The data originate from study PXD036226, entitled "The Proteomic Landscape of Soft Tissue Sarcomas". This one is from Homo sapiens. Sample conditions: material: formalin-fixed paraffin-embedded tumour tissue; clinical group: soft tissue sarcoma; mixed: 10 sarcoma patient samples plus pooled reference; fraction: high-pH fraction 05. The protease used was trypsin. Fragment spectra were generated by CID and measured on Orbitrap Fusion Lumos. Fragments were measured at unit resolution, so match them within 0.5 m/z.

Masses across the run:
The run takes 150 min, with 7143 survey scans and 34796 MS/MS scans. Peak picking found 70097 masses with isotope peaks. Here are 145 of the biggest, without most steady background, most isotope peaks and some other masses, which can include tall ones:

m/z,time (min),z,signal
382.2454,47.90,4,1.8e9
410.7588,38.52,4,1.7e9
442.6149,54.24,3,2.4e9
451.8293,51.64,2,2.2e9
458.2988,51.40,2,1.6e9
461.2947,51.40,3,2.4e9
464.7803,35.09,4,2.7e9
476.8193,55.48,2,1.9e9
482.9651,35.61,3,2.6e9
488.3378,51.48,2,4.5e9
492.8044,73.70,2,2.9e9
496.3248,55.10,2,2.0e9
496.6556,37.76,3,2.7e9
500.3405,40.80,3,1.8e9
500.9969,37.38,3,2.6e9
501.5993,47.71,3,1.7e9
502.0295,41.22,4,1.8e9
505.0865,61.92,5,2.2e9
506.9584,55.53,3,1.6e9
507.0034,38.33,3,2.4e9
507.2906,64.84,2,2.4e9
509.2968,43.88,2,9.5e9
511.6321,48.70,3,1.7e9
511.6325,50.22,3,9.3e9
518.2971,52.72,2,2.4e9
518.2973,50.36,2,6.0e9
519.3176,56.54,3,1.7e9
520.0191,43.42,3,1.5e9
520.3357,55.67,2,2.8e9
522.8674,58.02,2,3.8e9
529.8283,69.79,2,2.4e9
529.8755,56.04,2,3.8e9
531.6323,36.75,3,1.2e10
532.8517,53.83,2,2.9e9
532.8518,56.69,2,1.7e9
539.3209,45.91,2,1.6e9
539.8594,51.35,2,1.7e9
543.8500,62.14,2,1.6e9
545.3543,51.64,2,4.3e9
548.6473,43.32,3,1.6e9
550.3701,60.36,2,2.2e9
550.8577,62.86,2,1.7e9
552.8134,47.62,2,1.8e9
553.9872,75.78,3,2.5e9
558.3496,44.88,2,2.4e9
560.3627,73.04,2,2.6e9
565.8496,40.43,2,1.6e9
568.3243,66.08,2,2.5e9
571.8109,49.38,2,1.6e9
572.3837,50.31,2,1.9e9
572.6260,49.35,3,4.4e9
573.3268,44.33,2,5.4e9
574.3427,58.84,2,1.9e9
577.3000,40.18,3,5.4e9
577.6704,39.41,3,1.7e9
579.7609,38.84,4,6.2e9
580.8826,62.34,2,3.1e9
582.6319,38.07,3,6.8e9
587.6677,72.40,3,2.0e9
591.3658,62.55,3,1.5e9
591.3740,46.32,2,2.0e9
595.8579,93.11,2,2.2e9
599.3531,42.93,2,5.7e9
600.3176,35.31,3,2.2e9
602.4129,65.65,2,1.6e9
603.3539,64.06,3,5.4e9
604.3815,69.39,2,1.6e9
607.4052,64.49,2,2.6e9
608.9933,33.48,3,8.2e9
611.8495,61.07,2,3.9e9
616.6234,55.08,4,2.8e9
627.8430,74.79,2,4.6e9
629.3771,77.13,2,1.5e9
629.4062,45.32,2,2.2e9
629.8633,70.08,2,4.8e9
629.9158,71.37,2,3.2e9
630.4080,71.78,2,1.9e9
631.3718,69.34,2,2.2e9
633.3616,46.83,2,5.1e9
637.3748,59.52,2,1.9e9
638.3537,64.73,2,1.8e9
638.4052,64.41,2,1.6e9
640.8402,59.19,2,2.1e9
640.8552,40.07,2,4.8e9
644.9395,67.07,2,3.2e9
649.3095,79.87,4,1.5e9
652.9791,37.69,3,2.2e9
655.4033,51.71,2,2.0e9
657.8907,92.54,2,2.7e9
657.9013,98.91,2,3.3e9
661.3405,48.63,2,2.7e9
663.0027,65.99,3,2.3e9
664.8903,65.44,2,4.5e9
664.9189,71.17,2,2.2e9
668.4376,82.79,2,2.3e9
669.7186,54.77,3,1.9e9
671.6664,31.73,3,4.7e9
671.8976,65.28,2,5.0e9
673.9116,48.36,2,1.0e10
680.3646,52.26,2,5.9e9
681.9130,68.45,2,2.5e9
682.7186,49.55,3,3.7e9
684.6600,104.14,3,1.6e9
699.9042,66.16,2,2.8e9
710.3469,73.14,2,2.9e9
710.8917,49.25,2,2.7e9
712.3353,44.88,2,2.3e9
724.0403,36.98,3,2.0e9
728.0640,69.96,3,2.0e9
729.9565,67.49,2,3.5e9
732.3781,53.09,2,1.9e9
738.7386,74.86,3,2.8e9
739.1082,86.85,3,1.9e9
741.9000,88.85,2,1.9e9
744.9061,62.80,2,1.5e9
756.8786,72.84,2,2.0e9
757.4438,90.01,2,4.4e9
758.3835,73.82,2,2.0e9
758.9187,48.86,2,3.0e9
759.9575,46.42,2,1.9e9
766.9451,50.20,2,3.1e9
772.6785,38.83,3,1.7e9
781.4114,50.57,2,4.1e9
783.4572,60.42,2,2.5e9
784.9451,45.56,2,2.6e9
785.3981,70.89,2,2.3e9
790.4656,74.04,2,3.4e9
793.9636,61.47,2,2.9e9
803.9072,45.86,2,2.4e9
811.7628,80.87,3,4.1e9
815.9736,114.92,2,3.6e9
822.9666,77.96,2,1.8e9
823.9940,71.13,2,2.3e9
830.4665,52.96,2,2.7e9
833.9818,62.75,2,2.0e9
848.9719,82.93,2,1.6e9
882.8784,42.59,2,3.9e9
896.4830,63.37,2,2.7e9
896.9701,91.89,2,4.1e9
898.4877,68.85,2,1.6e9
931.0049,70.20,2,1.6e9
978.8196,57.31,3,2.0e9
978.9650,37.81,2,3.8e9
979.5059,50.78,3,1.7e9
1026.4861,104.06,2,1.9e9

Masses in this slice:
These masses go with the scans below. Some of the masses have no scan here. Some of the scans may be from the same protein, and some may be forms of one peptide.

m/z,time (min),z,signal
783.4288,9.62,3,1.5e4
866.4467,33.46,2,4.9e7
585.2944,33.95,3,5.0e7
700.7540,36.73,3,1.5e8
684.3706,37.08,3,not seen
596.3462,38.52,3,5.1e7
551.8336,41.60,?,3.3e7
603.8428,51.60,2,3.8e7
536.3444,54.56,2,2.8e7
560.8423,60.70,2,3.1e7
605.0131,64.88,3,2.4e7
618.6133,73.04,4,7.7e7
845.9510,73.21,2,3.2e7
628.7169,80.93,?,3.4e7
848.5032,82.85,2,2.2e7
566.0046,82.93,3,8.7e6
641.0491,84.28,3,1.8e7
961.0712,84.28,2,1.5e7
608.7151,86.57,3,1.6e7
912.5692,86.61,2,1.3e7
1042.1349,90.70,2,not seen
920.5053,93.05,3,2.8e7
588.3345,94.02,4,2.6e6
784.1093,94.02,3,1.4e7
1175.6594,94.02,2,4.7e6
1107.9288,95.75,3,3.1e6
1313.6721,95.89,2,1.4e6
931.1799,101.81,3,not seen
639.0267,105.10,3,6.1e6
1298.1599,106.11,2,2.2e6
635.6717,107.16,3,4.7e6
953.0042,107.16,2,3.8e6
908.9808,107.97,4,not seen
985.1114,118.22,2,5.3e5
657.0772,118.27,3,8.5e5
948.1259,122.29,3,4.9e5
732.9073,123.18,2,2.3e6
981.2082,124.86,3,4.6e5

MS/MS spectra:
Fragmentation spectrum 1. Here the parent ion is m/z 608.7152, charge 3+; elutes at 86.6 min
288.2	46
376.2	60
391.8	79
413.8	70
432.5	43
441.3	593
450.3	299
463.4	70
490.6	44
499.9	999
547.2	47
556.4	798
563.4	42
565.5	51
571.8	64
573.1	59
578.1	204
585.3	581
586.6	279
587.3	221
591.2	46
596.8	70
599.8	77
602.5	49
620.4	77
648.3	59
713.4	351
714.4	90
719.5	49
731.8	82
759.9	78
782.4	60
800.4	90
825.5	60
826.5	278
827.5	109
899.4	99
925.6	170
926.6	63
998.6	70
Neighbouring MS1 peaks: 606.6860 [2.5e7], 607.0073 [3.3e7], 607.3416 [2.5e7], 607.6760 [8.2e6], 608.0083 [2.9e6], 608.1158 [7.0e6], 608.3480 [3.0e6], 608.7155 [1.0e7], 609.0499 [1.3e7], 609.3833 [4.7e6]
Putative peptide: (+229.16)-AVEVATVVIQPSVLR(+14.02) (0.30)
Protein: Prostaglandin F2 receptor negative regulator (PTGFRN, Q9P2B2), if the peptide is right
Fragment matches: 413.8 y7++, 441.3 b7-H2O++, 450.3 b7++, 463.4 y8++, 499.9 b8++, 556.4 b9++, 563.4 y10++, 585.3 y5, 620.4 b10++, 648.3 y12++, 713.4 y6, 714.4 y6 isotope, 782.4 b6-H2O, 800.4 b6, 826.5 y7, 827.5 y7 isotope, 899.4 b7, 925.6 y8, 926.6 y8 isotope, 998.6 b8

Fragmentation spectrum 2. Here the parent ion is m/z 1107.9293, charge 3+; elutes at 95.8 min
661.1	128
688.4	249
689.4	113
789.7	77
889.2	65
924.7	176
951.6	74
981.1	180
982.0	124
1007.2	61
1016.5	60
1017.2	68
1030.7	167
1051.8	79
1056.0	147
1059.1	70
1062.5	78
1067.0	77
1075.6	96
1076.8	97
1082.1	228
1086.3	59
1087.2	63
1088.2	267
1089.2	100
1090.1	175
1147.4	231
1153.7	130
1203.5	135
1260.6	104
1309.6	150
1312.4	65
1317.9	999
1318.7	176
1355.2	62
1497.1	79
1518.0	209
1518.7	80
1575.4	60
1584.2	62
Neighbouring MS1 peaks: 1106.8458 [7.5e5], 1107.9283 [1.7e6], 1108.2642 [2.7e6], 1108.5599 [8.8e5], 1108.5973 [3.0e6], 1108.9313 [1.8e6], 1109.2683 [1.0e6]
Putative peptide: unidentified

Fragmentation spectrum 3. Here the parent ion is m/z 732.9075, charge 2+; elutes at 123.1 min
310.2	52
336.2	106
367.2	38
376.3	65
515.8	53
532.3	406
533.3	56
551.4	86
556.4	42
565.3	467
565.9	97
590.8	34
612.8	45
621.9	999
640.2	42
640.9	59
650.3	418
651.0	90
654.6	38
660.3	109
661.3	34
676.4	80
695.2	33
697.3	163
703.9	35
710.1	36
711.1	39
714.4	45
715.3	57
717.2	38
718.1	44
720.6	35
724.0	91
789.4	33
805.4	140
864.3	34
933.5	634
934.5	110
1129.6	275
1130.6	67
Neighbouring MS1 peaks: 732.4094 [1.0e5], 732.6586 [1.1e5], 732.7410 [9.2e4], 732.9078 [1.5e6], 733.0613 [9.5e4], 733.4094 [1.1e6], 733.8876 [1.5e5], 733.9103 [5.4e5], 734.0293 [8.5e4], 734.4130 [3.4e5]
Putative peptide: (+229.16)-ADFLEQPVLGF (0.90)
Protein: Band 3 anion transport protein (SLC4A1, P02730)
Fragment matches: 336.2 y3, 532.3 y5, 533.3 y5 isotope, 660.3 y6, 661.3 y6 isotope, 676.4 b4, 724.0 p-H2O++, 789.4 y7, 805.4 b5, 933.5 b6, 934.5 b6 isotope, 1129.6 b8, 1130.6 b8 isotope

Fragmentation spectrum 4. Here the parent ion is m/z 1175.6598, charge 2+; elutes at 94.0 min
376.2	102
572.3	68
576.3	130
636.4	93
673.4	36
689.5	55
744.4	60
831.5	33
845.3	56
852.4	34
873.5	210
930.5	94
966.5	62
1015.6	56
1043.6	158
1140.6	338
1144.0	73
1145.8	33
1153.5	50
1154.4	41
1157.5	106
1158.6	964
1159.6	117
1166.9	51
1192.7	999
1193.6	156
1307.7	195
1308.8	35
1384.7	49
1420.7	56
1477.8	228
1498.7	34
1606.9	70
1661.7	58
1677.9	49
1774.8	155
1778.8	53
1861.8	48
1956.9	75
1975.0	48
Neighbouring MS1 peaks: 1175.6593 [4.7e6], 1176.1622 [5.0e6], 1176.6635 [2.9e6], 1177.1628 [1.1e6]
Putative peptide: (+229.16)-ITQTAEGLDPENYLSIK(+229.16) (0.99)
Protein: Nidogen-2 (NID2, Q14112)
Fragment matches: 376.2 y1, 572.3 b3, 576.3 y3, 673.4 b4, 689.5 y4, 744.4 b5, 845.3 a6, 852.4 y5, 873.5 b6, 930.5 b7, 966.5 y6, 1015.6 a8, 1043.6 b8, 1140.6 b9-H2O, 1158.6 b9, 1159.6 b9 isotope, 1192.7 y8, 1193.6 y8 isotope, 1307.7 y9, 1308.8 y9 isotope, 1384.7 b11, 1420.7 y10, 1477.8 y11, 1498.7 b12, 1606.9 y12, 1661.7 b13, 1677.9 y13, 1774.8 b14, 1778.8 y14, 1861.8 b15, 1956.9 b16-H2O, 1975.0 b16

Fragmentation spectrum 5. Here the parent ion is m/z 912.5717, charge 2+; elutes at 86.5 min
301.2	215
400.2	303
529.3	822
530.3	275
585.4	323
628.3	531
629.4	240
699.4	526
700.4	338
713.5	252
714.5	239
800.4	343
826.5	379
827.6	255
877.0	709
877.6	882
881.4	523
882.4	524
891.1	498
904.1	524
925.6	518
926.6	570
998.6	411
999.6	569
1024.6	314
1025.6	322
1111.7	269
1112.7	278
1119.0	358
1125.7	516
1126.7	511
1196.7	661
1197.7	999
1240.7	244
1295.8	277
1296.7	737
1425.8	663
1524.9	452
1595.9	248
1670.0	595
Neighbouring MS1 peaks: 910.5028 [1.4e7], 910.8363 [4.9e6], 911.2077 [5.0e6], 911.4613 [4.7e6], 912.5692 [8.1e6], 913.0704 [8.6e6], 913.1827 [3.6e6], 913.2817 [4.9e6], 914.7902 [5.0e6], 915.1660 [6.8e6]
Putative peptide: (+229.16)-AVEVATVVIQPSVLR(+14.02) (0.85)
Protein: Prostaglandin F2 receptor negative regulator (PTGFRN, Q9P2B2)
Fragment matches: 301.2 b1, 400.2 b2, 529.3 b3, 530.3 b3 isotope, 585.4 y5, 628.3 b4, 629.4 b4 isotope, 699.4 b5, 713.5 y6, 800.4 b6, 826.5 y7, 827.6 y7 isotope, 925.6 y8, 998.6 b8, 1024.6 y9, 1111.7 b9, 1125.7 y10, 1196.7 y11, 1295.8 y12

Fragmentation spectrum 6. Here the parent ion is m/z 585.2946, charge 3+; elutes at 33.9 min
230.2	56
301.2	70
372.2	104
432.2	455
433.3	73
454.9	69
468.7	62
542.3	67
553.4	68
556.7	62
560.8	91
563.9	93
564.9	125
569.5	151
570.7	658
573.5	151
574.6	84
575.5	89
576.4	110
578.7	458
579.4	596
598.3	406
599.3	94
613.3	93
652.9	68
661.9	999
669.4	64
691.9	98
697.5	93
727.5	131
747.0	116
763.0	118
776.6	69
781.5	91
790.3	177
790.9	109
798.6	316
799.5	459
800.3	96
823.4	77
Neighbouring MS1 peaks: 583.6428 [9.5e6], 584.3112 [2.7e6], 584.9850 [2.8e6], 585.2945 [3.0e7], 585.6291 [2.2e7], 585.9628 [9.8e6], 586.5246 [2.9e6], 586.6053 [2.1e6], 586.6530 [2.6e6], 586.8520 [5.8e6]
Putative peptide: (+229.16)-AAPEASGTPSSDAVSR with a sodium ion in place of a proton (+21.982 Da) (unlocalised) (0.40)
Protein: Coronin-1A (CORO1A, P31146), if the peptide is right
Fragment matches: 301.2 b1, 372.2 b2, 432.2 y4, 433.3 y4 isotope, 578.7 y12++, 598.3 b4, 599.3 b4 isotope, 652.9 b12-H2O++, 661.9 b12++, 669.4 b5, 691.9 y14++, 697.5 b13++, 727.5 y15++, 747.0 b14++, 781.5 b15-H2O++, 790.3 b15++, 823.4 y8-NH3

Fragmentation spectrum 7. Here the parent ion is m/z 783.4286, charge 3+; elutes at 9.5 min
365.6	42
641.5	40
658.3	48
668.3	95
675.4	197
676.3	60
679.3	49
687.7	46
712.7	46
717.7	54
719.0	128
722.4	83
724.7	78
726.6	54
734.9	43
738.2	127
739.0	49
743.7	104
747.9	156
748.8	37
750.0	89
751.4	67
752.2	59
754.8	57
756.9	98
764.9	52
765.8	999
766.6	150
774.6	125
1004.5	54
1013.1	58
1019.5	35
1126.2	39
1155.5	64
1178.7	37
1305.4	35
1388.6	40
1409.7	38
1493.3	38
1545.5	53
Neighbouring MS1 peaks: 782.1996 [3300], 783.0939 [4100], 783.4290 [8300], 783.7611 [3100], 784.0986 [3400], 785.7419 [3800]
Putative peptide: no reliable match

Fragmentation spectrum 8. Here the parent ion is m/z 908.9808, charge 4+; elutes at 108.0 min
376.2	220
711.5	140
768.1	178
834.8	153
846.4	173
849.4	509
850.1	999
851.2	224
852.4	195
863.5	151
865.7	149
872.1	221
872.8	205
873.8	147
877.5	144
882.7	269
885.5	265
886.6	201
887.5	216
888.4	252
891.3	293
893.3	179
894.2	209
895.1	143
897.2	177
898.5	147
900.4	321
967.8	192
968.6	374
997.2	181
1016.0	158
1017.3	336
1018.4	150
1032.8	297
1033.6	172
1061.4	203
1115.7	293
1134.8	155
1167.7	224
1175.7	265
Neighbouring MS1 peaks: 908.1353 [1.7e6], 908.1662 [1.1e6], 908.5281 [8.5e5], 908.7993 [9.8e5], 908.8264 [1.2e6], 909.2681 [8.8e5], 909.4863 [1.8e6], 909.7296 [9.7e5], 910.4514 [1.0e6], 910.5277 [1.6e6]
Putative peptide: (+229.16)-K(+229.16)SDLFQEDLYPPTAGPDPALTAEEWLGGR as its M+1 isotope (0.50)
Protein: Coronin-1A (CORO1A, P31146), if the peptide is right
Fragment matches: 711.5 b8++, 768.1 b9++, 846.4 y7, 849.4 b10++, 885.5 b4-NH3, 900.4 y8-NH3, 997.2 b13++, 1032.8 b14++, 1061.4 b15++

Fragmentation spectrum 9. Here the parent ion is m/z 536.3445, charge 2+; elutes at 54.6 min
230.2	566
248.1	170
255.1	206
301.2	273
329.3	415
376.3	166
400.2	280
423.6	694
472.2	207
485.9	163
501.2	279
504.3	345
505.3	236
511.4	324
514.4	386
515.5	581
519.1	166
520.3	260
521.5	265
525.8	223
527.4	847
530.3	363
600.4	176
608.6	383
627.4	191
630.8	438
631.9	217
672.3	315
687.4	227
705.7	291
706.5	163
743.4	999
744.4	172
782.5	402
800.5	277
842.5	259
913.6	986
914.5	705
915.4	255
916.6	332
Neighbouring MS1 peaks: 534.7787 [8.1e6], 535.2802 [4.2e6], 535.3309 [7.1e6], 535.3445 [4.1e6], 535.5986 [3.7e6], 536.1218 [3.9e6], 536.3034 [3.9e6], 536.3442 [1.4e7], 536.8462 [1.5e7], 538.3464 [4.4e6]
Putative peptide: (+229.16)-VATVSLPR (0.99)
Protein: Trypsin (P00761, Sus scrofa), a common contaminant
Fragment matches: 255.1 y2-NH3, 301.2 a1, 329.3 b1, 400.2 b2, 472.2 y4, 501.2 b3, 527.4 p-H2O++, 600.4 b4, 672.3 y6, 687.4 b5, 743.4 y7, 744.4 y7 isotope, 782.5 b6-H2O, 800.5 b6

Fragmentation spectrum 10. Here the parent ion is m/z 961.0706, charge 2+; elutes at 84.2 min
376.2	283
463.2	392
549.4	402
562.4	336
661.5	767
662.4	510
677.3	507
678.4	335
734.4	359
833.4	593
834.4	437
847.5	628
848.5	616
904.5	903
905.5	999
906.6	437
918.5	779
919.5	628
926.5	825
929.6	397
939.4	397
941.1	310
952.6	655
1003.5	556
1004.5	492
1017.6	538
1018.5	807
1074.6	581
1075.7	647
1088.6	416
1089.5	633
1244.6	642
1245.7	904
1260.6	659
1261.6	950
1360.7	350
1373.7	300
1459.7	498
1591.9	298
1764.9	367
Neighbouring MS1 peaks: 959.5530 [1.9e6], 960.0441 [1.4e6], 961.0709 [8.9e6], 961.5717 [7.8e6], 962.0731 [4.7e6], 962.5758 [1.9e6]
Putative peptide: (+229.16)-TFAQGLAVAGDVVSK(+229.16) (0.99)
Protein: Glypican-4 (GPC4, O75487)
Fragment matches: 376.2 y1, 463.2 y2, 549.4 b3, 562.4 y3, 661.5 y4, 677.3 b4, 734.4 b5, 833.4 y6, 847.5 b6, 904.5 y7, 918.5 b7, 1003.5 y8, 1017.6 b8, 1074.6 y9, 1088.6 b9, 1244.6 y11, 1260.6 b11

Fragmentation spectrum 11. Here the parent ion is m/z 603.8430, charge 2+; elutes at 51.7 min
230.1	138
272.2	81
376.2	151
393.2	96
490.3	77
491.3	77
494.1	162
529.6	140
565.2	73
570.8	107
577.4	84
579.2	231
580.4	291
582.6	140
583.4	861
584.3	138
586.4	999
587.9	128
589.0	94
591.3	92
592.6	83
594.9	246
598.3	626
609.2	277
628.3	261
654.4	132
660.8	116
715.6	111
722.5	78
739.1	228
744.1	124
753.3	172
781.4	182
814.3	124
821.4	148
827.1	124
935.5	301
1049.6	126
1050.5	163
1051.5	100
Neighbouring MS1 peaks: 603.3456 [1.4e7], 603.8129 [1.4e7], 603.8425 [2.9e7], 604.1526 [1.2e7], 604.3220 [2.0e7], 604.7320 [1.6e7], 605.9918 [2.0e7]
Putative peptide: (+229.16)-YTDLVNPR (0.99)
Protein: Nidogen-2 (NID2, Q14112)
Fragment matches: 272.2 y2, 393.2 b1, 494.1 b2, 594.9 p-H2O++, 598.3 y5, 609.2 b3, 722.5 b4, 814.3 y7, 821.4 b5, 935.5 b6

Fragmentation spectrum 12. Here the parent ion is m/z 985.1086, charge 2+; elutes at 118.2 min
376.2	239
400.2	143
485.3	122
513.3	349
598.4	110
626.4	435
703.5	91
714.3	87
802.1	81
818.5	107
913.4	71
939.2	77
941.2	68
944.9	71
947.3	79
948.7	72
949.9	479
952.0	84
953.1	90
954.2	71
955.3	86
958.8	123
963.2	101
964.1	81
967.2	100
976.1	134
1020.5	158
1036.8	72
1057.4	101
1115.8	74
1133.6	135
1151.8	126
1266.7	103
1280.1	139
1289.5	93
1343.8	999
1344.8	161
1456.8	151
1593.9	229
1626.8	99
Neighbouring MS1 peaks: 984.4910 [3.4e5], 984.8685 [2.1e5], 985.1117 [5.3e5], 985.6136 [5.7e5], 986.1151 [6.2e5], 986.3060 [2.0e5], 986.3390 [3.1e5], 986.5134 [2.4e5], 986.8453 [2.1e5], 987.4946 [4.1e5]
Putative peptide: (+229.16)-LGLIPLISDDIVDK(+229.16) (0.99)
Protein: DNA-directed RNA polymerase II subunit RPB3 (POLR2C, P19387)
Fragment matches: 376.2 y1, 400.2 b2, 485.3 a3, 513.3 b3, 598.4 a4, 626.4 b4, 703.5 y4, 818.5 y5, 976.1 p-H2O++, 1020.5 y7, 1036.8 b8, 1115.8 y8-H2O, 1133.6 y8, 1151.8 b9, 1266.7 b10, 1343.8 y10, 1344.8 y10 isotope, 1456.8 y11, 1593.9 b13, 1626.8 y13

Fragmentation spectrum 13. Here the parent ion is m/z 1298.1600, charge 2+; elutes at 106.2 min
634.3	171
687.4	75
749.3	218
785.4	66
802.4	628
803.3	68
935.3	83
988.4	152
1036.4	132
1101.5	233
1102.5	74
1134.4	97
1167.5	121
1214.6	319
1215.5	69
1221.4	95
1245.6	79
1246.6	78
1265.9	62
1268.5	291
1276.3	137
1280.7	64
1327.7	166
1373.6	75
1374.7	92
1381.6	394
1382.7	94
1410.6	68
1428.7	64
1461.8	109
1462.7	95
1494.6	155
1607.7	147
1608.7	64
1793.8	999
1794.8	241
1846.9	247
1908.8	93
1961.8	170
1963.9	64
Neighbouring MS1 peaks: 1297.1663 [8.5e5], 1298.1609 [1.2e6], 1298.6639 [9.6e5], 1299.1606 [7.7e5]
Putative peptide: (+229.16)-ELTNDGELILTMTADDVVC(+57.02)TR (0.99)
Protein: Cellular retinoic acid-binding protein 2 (CRABP2, P29373)
Fragment matches: 634.3 y5, 687.4 b4, 749.3 y6, 785.4 b5-NH3, 802.4 b5, 803.3 b5 isotope, 935.3 y8, 988.4 b7, 1036.4 y9, 1101.5 b8, 1102.5 b8 isotope, 1167.5 y10, 1214.6 b9, 1215.5 b9 isotope, 1268.5 y11, 1327.7 b10, 1381.6 y12, 1382.7 y12 isotope, 1410.6 b11-H2O, 1428.7 b11, 1494.6 y13, 1607.7 y14, 1608.7 y14 isotope, 1793.8 y16, 1794.8 y16 isotope, 1846.9 b15, 1908.8 y17, 1961.8 b16

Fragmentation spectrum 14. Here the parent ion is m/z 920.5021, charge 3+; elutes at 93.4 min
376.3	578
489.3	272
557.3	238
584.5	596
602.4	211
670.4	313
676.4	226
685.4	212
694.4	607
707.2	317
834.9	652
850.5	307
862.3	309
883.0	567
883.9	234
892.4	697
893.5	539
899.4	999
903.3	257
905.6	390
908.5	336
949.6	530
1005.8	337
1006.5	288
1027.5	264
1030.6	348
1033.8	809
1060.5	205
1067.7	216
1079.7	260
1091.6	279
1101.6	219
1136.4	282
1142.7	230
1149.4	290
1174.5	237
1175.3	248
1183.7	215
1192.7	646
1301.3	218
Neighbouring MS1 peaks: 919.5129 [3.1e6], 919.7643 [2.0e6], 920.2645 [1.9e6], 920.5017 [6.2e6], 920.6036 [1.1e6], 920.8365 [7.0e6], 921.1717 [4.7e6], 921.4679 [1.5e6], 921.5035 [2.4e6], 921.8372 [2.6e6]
Putative peptide: (+229.16)-IITHPNFN(+0.98)GN(+0.98)TLDNDIM(+15.99)LIK(+229.16) (0.65); or (+229.16)-IITHPN(+0.98)FN(+0.98)GNTLDNDIM(+15.99)LIK(+229.16) (0.25); or (+229.16)-IITHPN(+0.98)FNGN(+0.98)TLDNDIM(+15.99)LIK(+229.16) (0.05)
Protein: Trypsin (P00761, Sus scrofa), a common contaminant
Fragment matches, assuming the first: 376.3 y1, 489.3 y2, 557.3 b3, 584.5 b8++, 602.4 y3, 670.4 b10++, 676.4 b4-H2O, 694.4 b4, 834.9 b13++, 883.0 b14-H2O++, 892.4 b14++, 905.6 b6, 949.6 b15++, 1005.8 b16++, 1033.8 y16++, 1079.7 b17++, 1091.6 y7, 1136.4 b18++, 1183.7 b19-H2O++, 1192.7 b19++

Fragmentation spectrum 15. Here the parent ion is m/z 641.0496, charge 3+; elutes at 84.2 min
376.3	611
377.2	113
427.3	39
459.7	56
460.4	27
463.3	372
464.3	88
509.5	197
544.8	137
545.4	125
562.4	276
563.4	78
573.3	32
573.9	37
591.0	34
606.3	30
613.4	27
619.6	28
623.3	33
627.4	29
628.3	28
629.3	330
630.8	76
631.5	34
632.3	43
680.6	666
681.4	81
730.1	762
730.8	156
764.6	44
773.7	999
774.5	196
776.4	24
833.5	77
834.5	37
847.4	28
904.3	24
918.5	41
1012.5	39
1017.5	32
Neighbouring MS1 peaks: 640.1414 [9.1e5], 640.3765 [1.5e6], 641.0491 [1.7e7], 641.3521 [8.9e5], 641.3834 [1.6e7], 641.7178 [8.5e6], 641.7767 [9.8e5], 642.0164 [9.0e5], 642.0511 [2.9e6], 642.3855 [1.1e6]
Same neutral mass as scan 10, in a different charge state and at about the same time. Recurring here: scan 10's b6, b7, b8, y1, y2, y3 and y6.
Putative peptide: (+229.16)-TFAQGLAVAGDVVSK(+229.16) (0.99)
Protein: Glypican-4 (GPC4, O75487)
Fragment matches: 376.3 y1, 377.2 y1 isotope, 463.3 y2, 464.3 y2 isotope, 509.5 b8++, 544.8 b9++, 562.4 y3, 563.4 y3 isotope, 630.8 b11++, 680.6 b12++, 730.1 b13++, 773.7 b14++, 776.4 y5, 833.5 y6, 834.5 y6 isotope, 847.4 b6, 918.5 b7, 1017.5 b8

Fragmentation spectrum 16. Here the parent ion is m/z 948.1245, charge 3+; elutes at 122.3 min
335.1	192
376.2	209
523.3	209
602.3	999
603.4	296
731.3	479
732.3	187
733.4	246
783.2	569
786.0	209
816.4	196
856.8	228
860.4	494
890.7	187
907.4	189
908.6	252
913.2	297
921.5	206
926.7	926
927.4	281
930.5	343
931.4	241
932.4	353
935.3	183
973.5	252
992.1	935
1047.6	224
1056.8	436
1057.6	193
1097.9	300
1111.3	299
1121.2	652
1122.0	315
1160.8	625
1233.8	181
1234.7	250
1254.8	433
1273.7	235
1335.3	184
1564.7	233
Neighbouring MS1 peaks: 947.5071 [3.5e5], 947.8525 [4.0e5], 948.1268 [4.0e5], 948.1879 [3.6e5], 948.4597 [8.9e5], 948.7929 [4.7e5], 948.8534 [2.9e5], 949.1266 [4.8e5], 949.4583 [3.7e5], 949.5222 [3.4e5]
Putative peptide: (+229.16)-GWWFSEQEADVFSALEEPAVC(+57.02)R (0.90)
Protein: Esterase OVCA2 (OVCA2, Q8WZ82)
Fragment matches: 335.1 y2, 602.3 y5, 603.4 y5 isotope, 731.3 y6, 732.3 y6 isotope, 733.4 b10++, 783.2 b11++, 856.8 b12++, 860.4 y7, 926.7 b14-H2O++, 935.3 b14++, 973.5 y8, 992.1 b15++, 1047.6 b16-H2O++, 1056.8 b16++, 1121.2 b17++, 1160.8 b18-H2O++, 1254.8 b20++, 1564.7 b11

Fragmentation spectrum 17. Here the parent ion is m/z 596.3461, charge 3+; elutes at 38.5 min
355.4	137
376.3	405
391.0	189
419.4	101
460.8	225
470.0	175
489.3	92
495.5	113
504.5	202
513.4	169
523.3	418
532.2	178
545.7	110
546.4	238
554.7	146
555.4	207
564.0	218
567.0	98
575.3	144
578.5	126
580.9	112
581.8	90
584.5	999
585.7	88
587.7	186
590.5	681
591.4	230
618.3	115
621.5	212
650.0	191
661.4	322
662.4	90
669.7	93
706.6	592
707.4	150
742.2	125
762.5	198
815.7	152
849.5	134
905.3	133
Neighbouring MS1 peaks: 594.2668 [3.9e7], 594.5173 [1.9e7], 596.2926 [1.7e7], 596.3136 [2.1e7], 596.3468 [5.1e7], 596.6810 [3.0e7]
Putative peptide: (+229.16)-TGHIAAGTSTN(+0.98)GIK(+229.16) (0.99)
Protein: N(4)-(beta-N-acetylglucosaminyl)-L-asparaginase (AGA, P20933)
Fragment matches: 355.4 b5++, 376.3 y1, 391.0 b6++, 419.4 b7++, 470.0 b8++, 489.3 y2, 504.5 y8++ or b9-H2O++, 513.4 b9++, 546.4 y3, 564.0 b10++, 575.3 y10++, 590.5 p-H2O+++, 621.5 b11++, 650.0 b12++, 661.4 y4, 662.4 y4 isotope, 706.6 b13++, 762.5 y5, 849.5 y6

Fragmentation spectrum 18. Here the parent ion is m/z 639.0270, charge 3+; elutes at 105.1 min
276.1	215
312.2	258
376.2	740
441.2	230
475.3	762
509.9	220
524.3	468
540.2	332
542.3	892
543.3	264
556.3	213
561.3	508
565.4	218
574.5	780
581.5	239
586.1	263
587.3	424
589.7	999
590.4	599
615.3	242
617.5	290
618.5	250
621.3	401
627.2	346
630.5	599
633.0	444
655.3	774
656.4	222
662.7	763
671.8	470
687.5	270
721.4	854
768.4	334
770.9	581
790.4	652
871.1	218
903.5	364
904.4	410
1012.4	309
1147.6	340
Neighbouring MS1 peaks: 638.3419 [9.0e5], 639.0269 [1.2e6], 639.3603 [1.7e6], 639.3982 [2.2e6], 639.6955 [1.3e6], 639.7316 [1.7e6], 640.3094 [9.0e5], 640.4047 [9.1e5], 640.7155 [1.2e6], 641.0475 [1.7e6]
Putative peptide: (+229.16)-AFLTQLDELLTEHR (0.99)
Protein: Cytochrome P450 2D6 (CYP2D6, P10635) (or a close relative)
Fragment matches: 312.2 y2, 376.2 y9+++, 441.2 y3, 509.9 b7++, 542.3 y4, 561.3 b3, 565.4 b8-H2O++, 574.5 b8++, 627.2 y10++, 633.0 p-H2O+++, 655.3 y5, 656.4 y5 isotope, 687.5 b10++, 768.4 y6, 790.4 b5, 871.1 b13++, 903.5 b6, 1012.4 y8, 1147.6 b8

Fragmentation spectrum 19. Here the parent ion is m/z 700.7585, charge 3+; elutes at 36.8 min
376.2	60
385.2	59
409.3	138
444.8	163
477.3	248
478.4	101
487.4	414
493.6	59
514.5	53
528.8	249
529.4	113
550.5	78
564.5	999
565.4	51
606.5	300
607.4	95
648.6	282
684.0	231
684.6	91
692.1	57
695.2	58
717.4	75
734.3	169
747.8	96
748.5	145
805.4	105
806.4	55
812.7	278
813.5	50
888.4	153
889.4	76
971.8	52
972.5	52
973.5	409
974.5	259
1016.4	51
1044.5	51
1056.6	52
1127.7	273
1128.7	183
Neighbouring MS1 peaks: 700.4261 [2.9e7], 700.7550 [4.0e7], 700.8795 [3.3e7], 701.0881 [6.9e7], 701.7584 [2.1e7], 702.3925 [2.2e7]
Putative peptide: (+229.16)-K(+229.16)TEAPAAPAAQETK(+229.16) (0.90)
Protein: Brain acid soluble protein 1 (BASP1, P80723)
Fragment matches: 376.2 y1, 409.3 b3++, 444.8 b4++, 477.3 y2, 478.4 y2 isotope, 487.4 y7++, 528.8 b6++, 564.5 b7++, 606.5 y3, 607.4 y3 isotope, 648.6 b9++, 684.0 b10++, 717.4 y4-NH3, 734.3 y4, 747.8 b11++, 805.4 y5, 806.4 y5 isotope, 812.7 b12++, 888.4 b4, 889.4 b4 isotope, 973.5 y7, 974.5 y7 isotope, 1044.5 y8, 1056.6 b6, 1127.7 b7, 1128.7 b7 isotope

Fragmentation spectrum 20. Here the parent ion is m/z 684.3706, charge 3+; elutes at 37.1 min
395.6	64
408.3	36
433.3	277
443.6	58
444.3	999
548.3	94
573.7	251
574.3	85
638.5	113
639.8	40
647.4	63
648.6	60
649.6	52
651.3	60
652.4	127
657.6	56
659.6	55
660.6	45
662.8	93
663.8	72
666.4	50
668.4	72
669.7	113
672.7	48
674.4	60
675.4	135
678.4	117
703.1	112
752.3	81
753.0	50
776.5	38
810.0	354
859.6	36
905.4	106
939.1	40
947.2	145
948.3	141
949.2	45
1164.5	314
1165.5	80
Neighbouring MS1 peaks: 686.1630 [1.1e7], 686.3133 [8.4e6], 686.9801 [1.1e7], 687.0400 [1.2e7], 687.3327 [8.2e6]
Putative peptide: (+229.16)-K(+229.16)GAGDGSDEEVDGK(+229.16) (0.99)
Protein: Myosin-9 (MYH9, P35579)
Fragment matches: 433.3 y2, 444.3 b5++, 548.3 y3, 573.7 b8++ or y9-H2O++, 638.5 b9++, 647.4 y4, 678.4 p-H2O+++, 703.1 b10++, 752.3 b11++, 776.5 y5, 810.0 b12++, 905.4 y6, 1164.5 y9, 1165.5 y9 isotope

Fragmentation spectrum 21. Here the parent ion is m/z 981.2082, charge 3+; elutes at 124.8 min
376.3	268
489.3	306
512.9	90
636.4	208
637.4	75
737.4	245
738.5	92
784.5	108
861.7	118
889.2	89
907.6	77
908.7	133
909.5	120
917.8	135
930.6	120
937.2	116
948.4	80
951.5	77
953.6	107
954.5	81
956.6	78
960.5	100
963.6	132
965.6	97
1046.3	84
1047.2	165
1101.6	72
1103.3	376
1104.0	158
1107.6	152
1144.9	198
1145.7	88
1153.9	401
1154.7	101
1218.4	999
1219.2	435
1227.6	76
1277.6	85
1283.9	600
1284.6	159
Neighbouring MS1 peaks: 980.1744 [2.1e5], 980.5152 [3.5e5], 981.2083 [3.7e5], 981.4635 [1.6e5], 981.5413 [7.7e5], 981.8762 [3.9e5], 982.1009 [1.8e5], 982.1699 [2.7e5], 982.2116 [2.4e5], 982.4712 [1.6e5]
Putative peptide: (+229.16)-GTVLALTEN(+0.98)NFDDTIAEGITFIK(+229.16) (0.40); or (+229.16)-GTVLALTENN(+0.98)FDDTIAEGITFIK(+229.16) (0.40)
Protein: Thioredoxin domain-containing protein 5 (TXNDC5, Q8NBS9)
Fragment matches, assuming the first: 376.3 y1, 489.3 y2, 636.4 y3, 637.4 y3 isotope, 737.4 y4, 738.5 y4 isotope, 784.5 b6, 861.7 b14++, 907.6 y6, 917.8 b15++, 953.6 b16++, 1101.6 a9, 1103.3 b19++, 1107.6 y8, 1153.9 b20++, 1218.4 b21-H2O++, 1277.6 y21++, 1283.9 b22++

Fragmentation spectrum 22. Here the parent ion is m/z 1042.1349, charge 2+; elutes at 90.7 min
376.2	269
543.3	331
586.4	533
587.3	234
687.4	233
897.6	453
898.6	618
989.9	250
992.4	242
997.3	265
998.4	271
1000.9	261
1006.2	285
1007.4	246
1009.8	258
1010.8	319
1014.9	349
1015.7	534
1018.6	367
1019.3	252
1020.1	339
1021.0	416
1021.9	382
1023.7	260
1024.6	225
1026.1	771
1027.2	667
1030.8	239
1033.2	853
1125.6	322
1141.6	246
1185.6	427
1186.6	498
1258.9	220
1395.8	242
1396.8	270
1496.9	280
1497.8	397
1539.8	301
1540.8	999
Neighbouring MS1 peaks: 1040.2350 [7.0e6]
Putative peptide: unassigned

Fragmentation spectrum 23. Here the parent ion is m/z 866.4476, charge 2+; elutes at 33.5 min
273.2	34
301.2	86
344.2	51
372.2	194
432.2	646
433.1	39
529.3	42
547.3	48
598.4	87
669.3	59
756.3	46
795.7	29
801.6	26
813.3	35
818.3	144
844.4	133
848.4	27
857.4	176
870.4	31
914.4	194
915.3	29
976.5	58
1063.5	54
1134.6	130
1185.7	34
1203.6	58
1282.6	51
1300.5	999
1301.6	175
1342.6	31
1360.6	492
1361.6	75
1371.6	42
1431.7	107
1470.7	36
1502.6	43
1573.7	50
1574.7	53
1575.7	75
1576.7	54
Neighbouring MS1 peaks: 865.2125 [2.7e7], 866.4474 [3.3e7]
Putative peptide: (+229.16)-AAPEASGTPSSDAVSR (0.99)
Protein: Coronin-1A (CORO1A, P31146)
Fragment matches: 273.2 a1, 301.2 b1, 372.2 b2, 432.2 y4, 433.1 y4 isotope, 529.3 y5-H2O, 547.3 y5, 598.4 b4, 669.3 b5, 756.3 b6, 813.3 b7, 818.3 y8, 857.4 p-H2O++, 914.4 b8, 915.3 b8 isotope, 976.5 y10, 1063.5 y11, 1134.6 y12, 1185.7 b11, 1282.6 b12-H2O, 1300.5 b12, 1301.6 b12 isotope, 1342.6 y14-H2O, 1360.6 y14, 1361.6 y14 isotope, 1371.6 b13, 1431.7 y15, 1470.7 b14

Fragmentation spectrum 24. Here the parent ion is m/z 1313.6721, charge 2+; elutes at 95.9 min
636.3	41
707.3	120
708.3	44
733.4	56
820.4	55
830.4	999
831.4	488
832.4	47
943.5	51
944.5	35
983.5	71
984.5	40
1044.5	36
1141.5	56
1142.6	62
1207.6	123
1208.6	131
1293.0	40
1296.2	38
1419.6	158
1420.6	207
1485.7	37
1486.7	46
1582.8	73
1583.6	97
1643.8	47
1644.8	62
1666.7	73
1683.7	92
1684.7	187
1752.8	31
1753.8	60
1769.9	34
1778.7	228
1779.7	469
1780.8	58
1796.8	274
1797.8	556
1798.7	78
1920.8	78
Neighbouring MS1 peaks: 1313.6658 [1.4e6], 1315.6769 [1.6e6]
Putative peptide: (+229.16)-AAGYDLYSAYDYTIPPMEK(+229.16) (0.99)
Protein: Deoxyuridine 5'-triphosphate nucleotidohydrolase, mitochondrial (DUT, P33316)
Fragment matches: 636.3 y3, 707.3 b5, 708.3 b5 isotope, 733.4 y4, 820.4 b6, 830.4 y5, 831.4 y5 isotope, 943.5 y6, 944.5 y6 isotope, 983.5 b7, 984.5 b7 isotope, 1044.5 y7, 1141.5 b9, 1207.6 y8, 1419.6 b11, 1485.7 y10, 1582.8 b12, 1643.8 y12, 1666.7 b13-NH3, 1683.7 b13, 1778.7 b14-H2O, 1779.7 b14-NH3, 1780.8 b14-NH3 isotope, 1796.8 b14

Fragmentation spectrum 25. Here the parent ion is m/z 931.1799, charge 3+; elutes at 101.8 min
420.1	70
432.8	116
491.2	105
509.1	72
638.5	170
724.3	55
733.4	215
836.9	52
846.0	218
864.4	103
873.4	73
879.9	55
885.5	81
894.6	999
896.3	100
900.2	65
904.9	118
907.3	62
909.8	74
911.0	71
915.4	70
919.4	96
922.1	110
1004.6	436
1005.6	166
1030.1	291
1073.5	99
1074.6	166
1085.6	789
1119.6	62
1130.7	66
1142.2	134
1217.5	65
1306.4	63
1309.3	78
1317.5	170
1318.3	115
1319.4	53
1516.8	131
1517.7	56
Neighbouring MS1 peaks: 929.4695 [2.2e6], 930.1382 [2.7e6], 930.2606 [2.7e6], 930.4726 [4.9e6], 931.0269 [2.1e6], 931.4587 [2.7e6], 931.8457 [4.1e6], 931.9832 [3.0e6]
Putative peptide: (+229.16)-SSEIEQAVQSLDRN(+0.98)GVDLLMK(+229.16) (0.65)
Protein: Actin-related protein 2/3 complex subunit 5-like protein (ARPC5L, Q9BPX5), if the peptide is right
Fragment matches: 638.5 y9++, 733.4 y4, 836.9 b13++, 885.5 b6-H2O or b14-H2O++, 894.6 b14++, 909.8 y14++, 1004.6 y7, 1005.6 y7 isotope, 1030.1 b17++, 1073.5 b8 or y17++, 1119.6 y8, 1516.8 b12, 1517.7 b12 isotope

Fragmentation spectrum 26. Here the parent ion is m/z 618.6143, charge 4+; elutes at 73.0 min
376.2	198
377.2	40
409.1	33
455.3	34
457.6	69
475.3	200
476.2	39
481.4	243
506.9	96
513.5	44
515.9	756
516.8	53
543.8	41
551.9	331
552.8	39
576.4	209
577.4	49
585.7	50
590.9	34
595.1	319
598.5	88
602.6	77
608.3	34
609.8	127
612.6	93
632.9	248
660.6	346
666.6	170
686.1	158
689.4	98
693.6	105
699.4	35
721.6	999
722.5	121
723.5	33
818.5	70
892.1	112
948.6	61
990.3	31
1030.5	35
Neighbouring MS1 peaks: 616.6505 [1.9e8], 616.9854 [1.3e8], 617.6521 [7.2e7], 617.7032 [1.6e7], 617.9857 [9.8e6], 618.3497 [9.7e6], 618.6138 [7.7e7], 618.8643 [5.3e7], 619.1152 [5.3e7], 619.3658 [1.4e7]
Putative peptide: (+229.16)-N(+0.98)MAK(+229.16)DVHDALVQ(+0.98)IISK(+229.16) (0.80)
Protein: Methionine synthase reductase (MTRR, Q9UBK8), if the peptide is right
Fragment matches: 376.2 y1, 377.2 y1 isotope, 481.4 b9+++, 515.9 y7++, 576.4 y3, 577.4 y3 isotope, 595.1 b12+++, 632.9 b13+++, 686.1 b8++, 689.4 y4, 721.6 b9++, 818.5 y5, 892.1 b12++, 948.6 b13++, 1030.5 y7

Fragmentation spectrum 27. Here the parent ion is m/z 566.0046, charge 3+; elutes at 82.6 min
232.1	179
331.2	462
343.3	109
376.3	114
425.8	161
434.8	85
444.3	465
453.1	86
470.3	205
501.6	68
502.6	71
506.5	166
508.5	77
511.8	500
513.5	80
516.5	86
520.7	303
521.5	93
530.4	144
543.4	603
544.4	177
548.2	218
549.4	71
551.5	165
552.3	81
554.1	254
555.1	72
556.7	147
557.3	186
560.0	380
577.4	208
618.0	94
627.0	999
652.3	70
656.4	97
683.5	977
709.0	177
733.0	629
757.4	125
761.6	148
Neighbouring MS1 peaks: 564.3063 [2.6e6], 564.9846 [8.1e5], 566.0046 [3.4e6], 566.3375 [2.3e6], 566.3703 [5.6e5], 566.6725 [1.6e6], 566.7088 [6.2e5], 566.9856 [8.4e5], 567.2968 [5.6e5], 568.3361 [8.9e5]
Putative peptide: (+229.16)-IPPDSEATLVLVGR (0.99)
Protein: Band 3 anion transport protein (SLC4A1, P02730)
Fragment matches: 232.1 y2, 331.2 y3, 343.3 b1, 444.3 y4, 470.3 b7++ or y9-H2O++, 511.8 b8-H2O++, 520.7 b8++, 543.4 y5, 544.4 y5 isotope, 560.0 p-H2O+++, 577.4 b9++, 618.0 b10-H2O++, 627.0 b10++, 652.3 b4, 656.4 y6, 683.5 b11++, 733.0 b12++, 757.4 y7, 761.6 b13++

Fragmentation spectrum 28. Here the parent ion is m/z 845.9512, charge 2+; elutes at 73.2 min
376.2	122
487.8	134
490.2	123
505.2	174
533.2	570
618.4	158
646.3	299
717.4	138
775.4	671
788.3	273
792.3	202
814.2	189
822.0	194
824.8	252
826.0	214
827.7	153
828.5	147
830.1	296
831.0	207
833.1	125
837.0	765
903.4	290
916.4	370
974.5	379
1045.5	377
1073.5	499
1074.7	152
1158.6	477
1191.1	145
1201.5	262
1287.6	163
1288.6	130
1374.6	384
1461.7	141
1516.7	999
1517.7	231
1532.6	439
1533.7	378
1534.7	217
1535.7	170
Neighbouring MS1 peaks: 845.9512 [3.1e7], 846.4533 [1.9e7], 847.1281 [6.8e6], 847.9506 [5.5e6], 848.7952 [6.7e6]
Putative peptide: (+229.16)-SSEIEQAVQSLDR (0.99)
Protein: Actin-related protein 2/3 complex subunit 5-like protein (ARPC5L, Q9BPX5)
Fragment matches: 376.2 a2, 490.2 y4, 505.2 a3, 533.2 b3, 618.4 y5 or a4, 646.3 b4, 717.4 y6, 775.4 b5, 788.3 y7, 837.0 p-H2O++, 903.4 b6, 916.4 y8, 974.5 b7, 1045.5 y9, 1073.5 b8, 1158.6 y10, 1201.5 b9, 1287.6 y11, 1374.6 y12, 1516.7 b12, 1517.7 b12 isotope

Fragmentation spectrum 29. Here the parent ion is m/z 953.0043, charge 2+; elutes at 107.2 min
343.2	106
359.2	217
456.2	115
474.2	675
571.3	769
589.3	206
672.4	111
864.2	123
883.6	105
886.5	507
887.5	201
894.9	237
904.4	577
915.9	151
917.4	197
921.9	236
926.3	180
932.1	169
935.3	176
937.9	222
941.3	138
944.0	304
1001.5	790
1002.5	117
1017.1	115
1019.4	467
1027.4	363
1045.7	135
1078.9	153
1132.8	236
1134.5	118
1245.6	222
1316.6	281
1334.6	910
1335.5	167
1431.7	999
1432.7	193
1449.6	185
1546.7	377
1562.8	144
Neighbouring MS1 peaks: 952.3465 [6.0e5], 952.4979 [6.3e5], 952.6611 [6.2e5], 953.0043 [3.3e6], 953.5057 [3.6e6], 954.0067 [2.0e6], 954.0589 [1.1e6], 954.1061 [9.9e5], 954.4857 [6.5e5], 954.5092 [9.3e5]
Putative peptide: (+229.16)-LLDTVDDMLAN(+0.98)DIAR (0.99)
Protein: EH domain-containing protein 1 (EHD1, Q9H4M9)
Fragment matches: 343.2 b1, 359.2 y3, 456.2 b2 or y4-H2O, 474.2 y4, 571.3 b3, 589.3 y5, 672.4 b4, 886.5 b6, 887.5 b6 isotope, 904.4 y8, 944.0 p-H2O++, 1001.5 b7, 1002.5 b7 isotope, 1019.4 y9, 1134.5 y10, 1245.6 b9, 1316.6 b10 or y12-H2O, 1334.6 y12, 1335.5 y12 isotope, 1431.7 b11, 1432.7 b11 isotope, 1449.6 y13, 1546.7 b12, 1562.8 y14

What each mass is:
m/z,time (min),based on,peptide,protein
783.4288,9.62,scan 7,unknown,-
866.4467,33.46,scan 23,(+229.16)-AAPEASGTPSSDAVSR,CORO1A
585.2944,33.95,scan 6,"(+229.16)-AAPEASGTPSSDAVSR plus a sodium ion in place of a proton (+21.982 Da), site not determined (only a guess)","CORO1A, if the peptide is right"
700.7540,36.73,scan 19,(+229.16)-K(+229.16)TEAPAAPAAQETK(+229.16),BASP1
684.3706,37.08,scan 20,(+229.16)-K(+229.16)GAGDGSDEEVDGK(+229.16),MYH9
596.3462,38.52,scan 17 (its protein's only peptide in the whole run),(+229.16)-TGHIAAGTSTN(+0.98)GIK(+229.16),AGA (rests on one peptide)
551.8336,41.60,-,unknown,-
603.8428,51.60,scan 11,(+229.16)-YTDLVNPR,NID2
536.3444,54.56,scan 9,(+229.16)-VATVSLPR,"Trypsin (P00761) of Sus scrofa, a contaminant"
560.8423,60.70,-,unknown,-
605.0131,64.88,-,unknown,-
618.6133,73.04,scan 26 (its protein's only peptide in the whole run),(+229.16)-N(+0.98)MAK(+229.16)DVHDALVQ(+0.98)IISK(+229.16) (uncertain),"MTRR, if the peptide is right (rests on one peptide)"
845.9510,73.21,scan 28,(+229.16)-SSEIEQAVQSLDR,ARPC5L
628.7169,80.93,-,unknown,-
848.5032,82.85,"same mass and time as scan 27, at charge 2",(+229.16)-IPPDSEATLVLVGR,SLC4A1
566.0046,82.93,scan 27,(+229.16)-IPPDSEATLVLVGR,SLC4A1
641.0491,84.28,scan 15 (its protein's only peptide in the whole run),(+229.16)-TFAQGLAVAGDVVSK(+229.16),GPC4 (rests on one peptide)
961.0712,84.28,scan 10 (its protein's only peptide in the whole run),(+229.16)-TFAQGLAVAGDVVSK(+229.16),GPC4 (rests on one peptide)
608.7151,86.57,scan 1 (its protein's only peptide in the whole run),(+229.16)-AVEVATVVIQPSVLR(+14.02) (only a guess),"PTGFRN, if the peptide is right (rests on one peptide)"
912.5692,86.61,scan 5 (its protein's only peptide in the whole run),(+229.16)-AVEVATVVIQPSVLR(+14.02),PTGFRN (rests on one peptide)
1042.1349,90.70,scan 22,unknown,-
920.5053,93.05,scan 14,(+229.16)-IITHPNFN(+0.98)GN(+0.98)TLDNDIM(+15.99)LIK(+229.16) (site uncertain),"Trypsin (P00761) of Sus scrofa, a contaminant"
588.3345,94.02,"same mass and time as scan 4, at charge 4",(+229.16)-ITQTAEGLDPENYLSIK(+229.16),NID2
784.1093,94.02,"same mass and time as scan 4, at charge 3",(+229.16)-ITQTAEGLDPENYLSIK(+229.16),NID2
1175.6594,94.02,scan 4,(+229.16)-ITQTAEGLDPENYLSIK(+229.16),NID2
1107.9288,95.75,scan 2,unknown,-
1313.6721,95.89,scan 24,(+229.16)-AAGYDLYSAYDYTIPPMEK(+229.16),DUT
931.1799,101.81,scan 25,(+229.16)-SSEIEQAVQSLDRN(+0.98)GVDLLMK(+229.16) (uncertain),"ARPC5L, if the peptide is right"
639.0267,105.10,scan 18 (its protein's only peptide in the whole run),(+229.16)-AFLTQLDELLTEHR,CYP2D6 (or a close relative) (rests on one peptide)
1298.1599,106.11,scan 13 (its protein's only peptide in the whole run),(+229.16)-ELTNDGELILTMTADDVVC(+57.02)TR,CRABP2 (rests on one peptide)
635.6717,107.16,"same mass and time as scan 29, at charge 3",(+229.16)-LLDTVDDMLAN(+0.98)DIAR,EHD1
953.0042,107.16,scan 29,(+229.16)-LLDTVDDMLAN(+0.98)DIAR,EHD1
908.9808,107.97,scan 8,(+229.16)-K(+229.16)SDLFQEDLYPPTAGPDPALTAEEWLGGR as its M+1 isotope (only a guess),"CORO1A, if the peptide is right"
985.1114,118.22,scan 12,(+229.16)-LGLIPLISDDIVDK(+229.16),POLR2C
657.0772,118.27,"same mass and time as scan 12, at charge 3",(+229.16)-LGLIPLISDDIVDK(+229.16),POLR2C
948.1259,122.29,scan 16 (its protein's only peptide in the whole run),(+229.16)-GWWFSEQEADVFSALEEPAVC(+57.02)R,OVCA2 (rests on one peptide)
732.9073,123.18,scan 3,(+229.16)-ADFLEQPVLGF,SLC4A1
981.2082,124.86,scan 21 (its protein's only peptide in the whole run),(+229.16)-GTVLALTEN(+0.98)NFDDTIAEGITFIK(+229.16) (site uncertain),TXNDC5 (rests on one peptide)

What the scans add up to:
- Scans 3 and 27: 2 peptides of Band 3 anion transport protein (SLC4A1, P02730). These scans cover residues 220-244 of its 911 residues.
- Scans 4 and 11: 2 peptides of Nidogen-2 (NID2, Q14112). These scans cover residues 629-645 and 1225-1232 of its 1375 residues.
- Scans 9 and 14: 2 peptides of Trypsin (P00761, Sus scrofa), a common contaminant. These scans cover residues 78-97 and 108-115 of its 231 residues.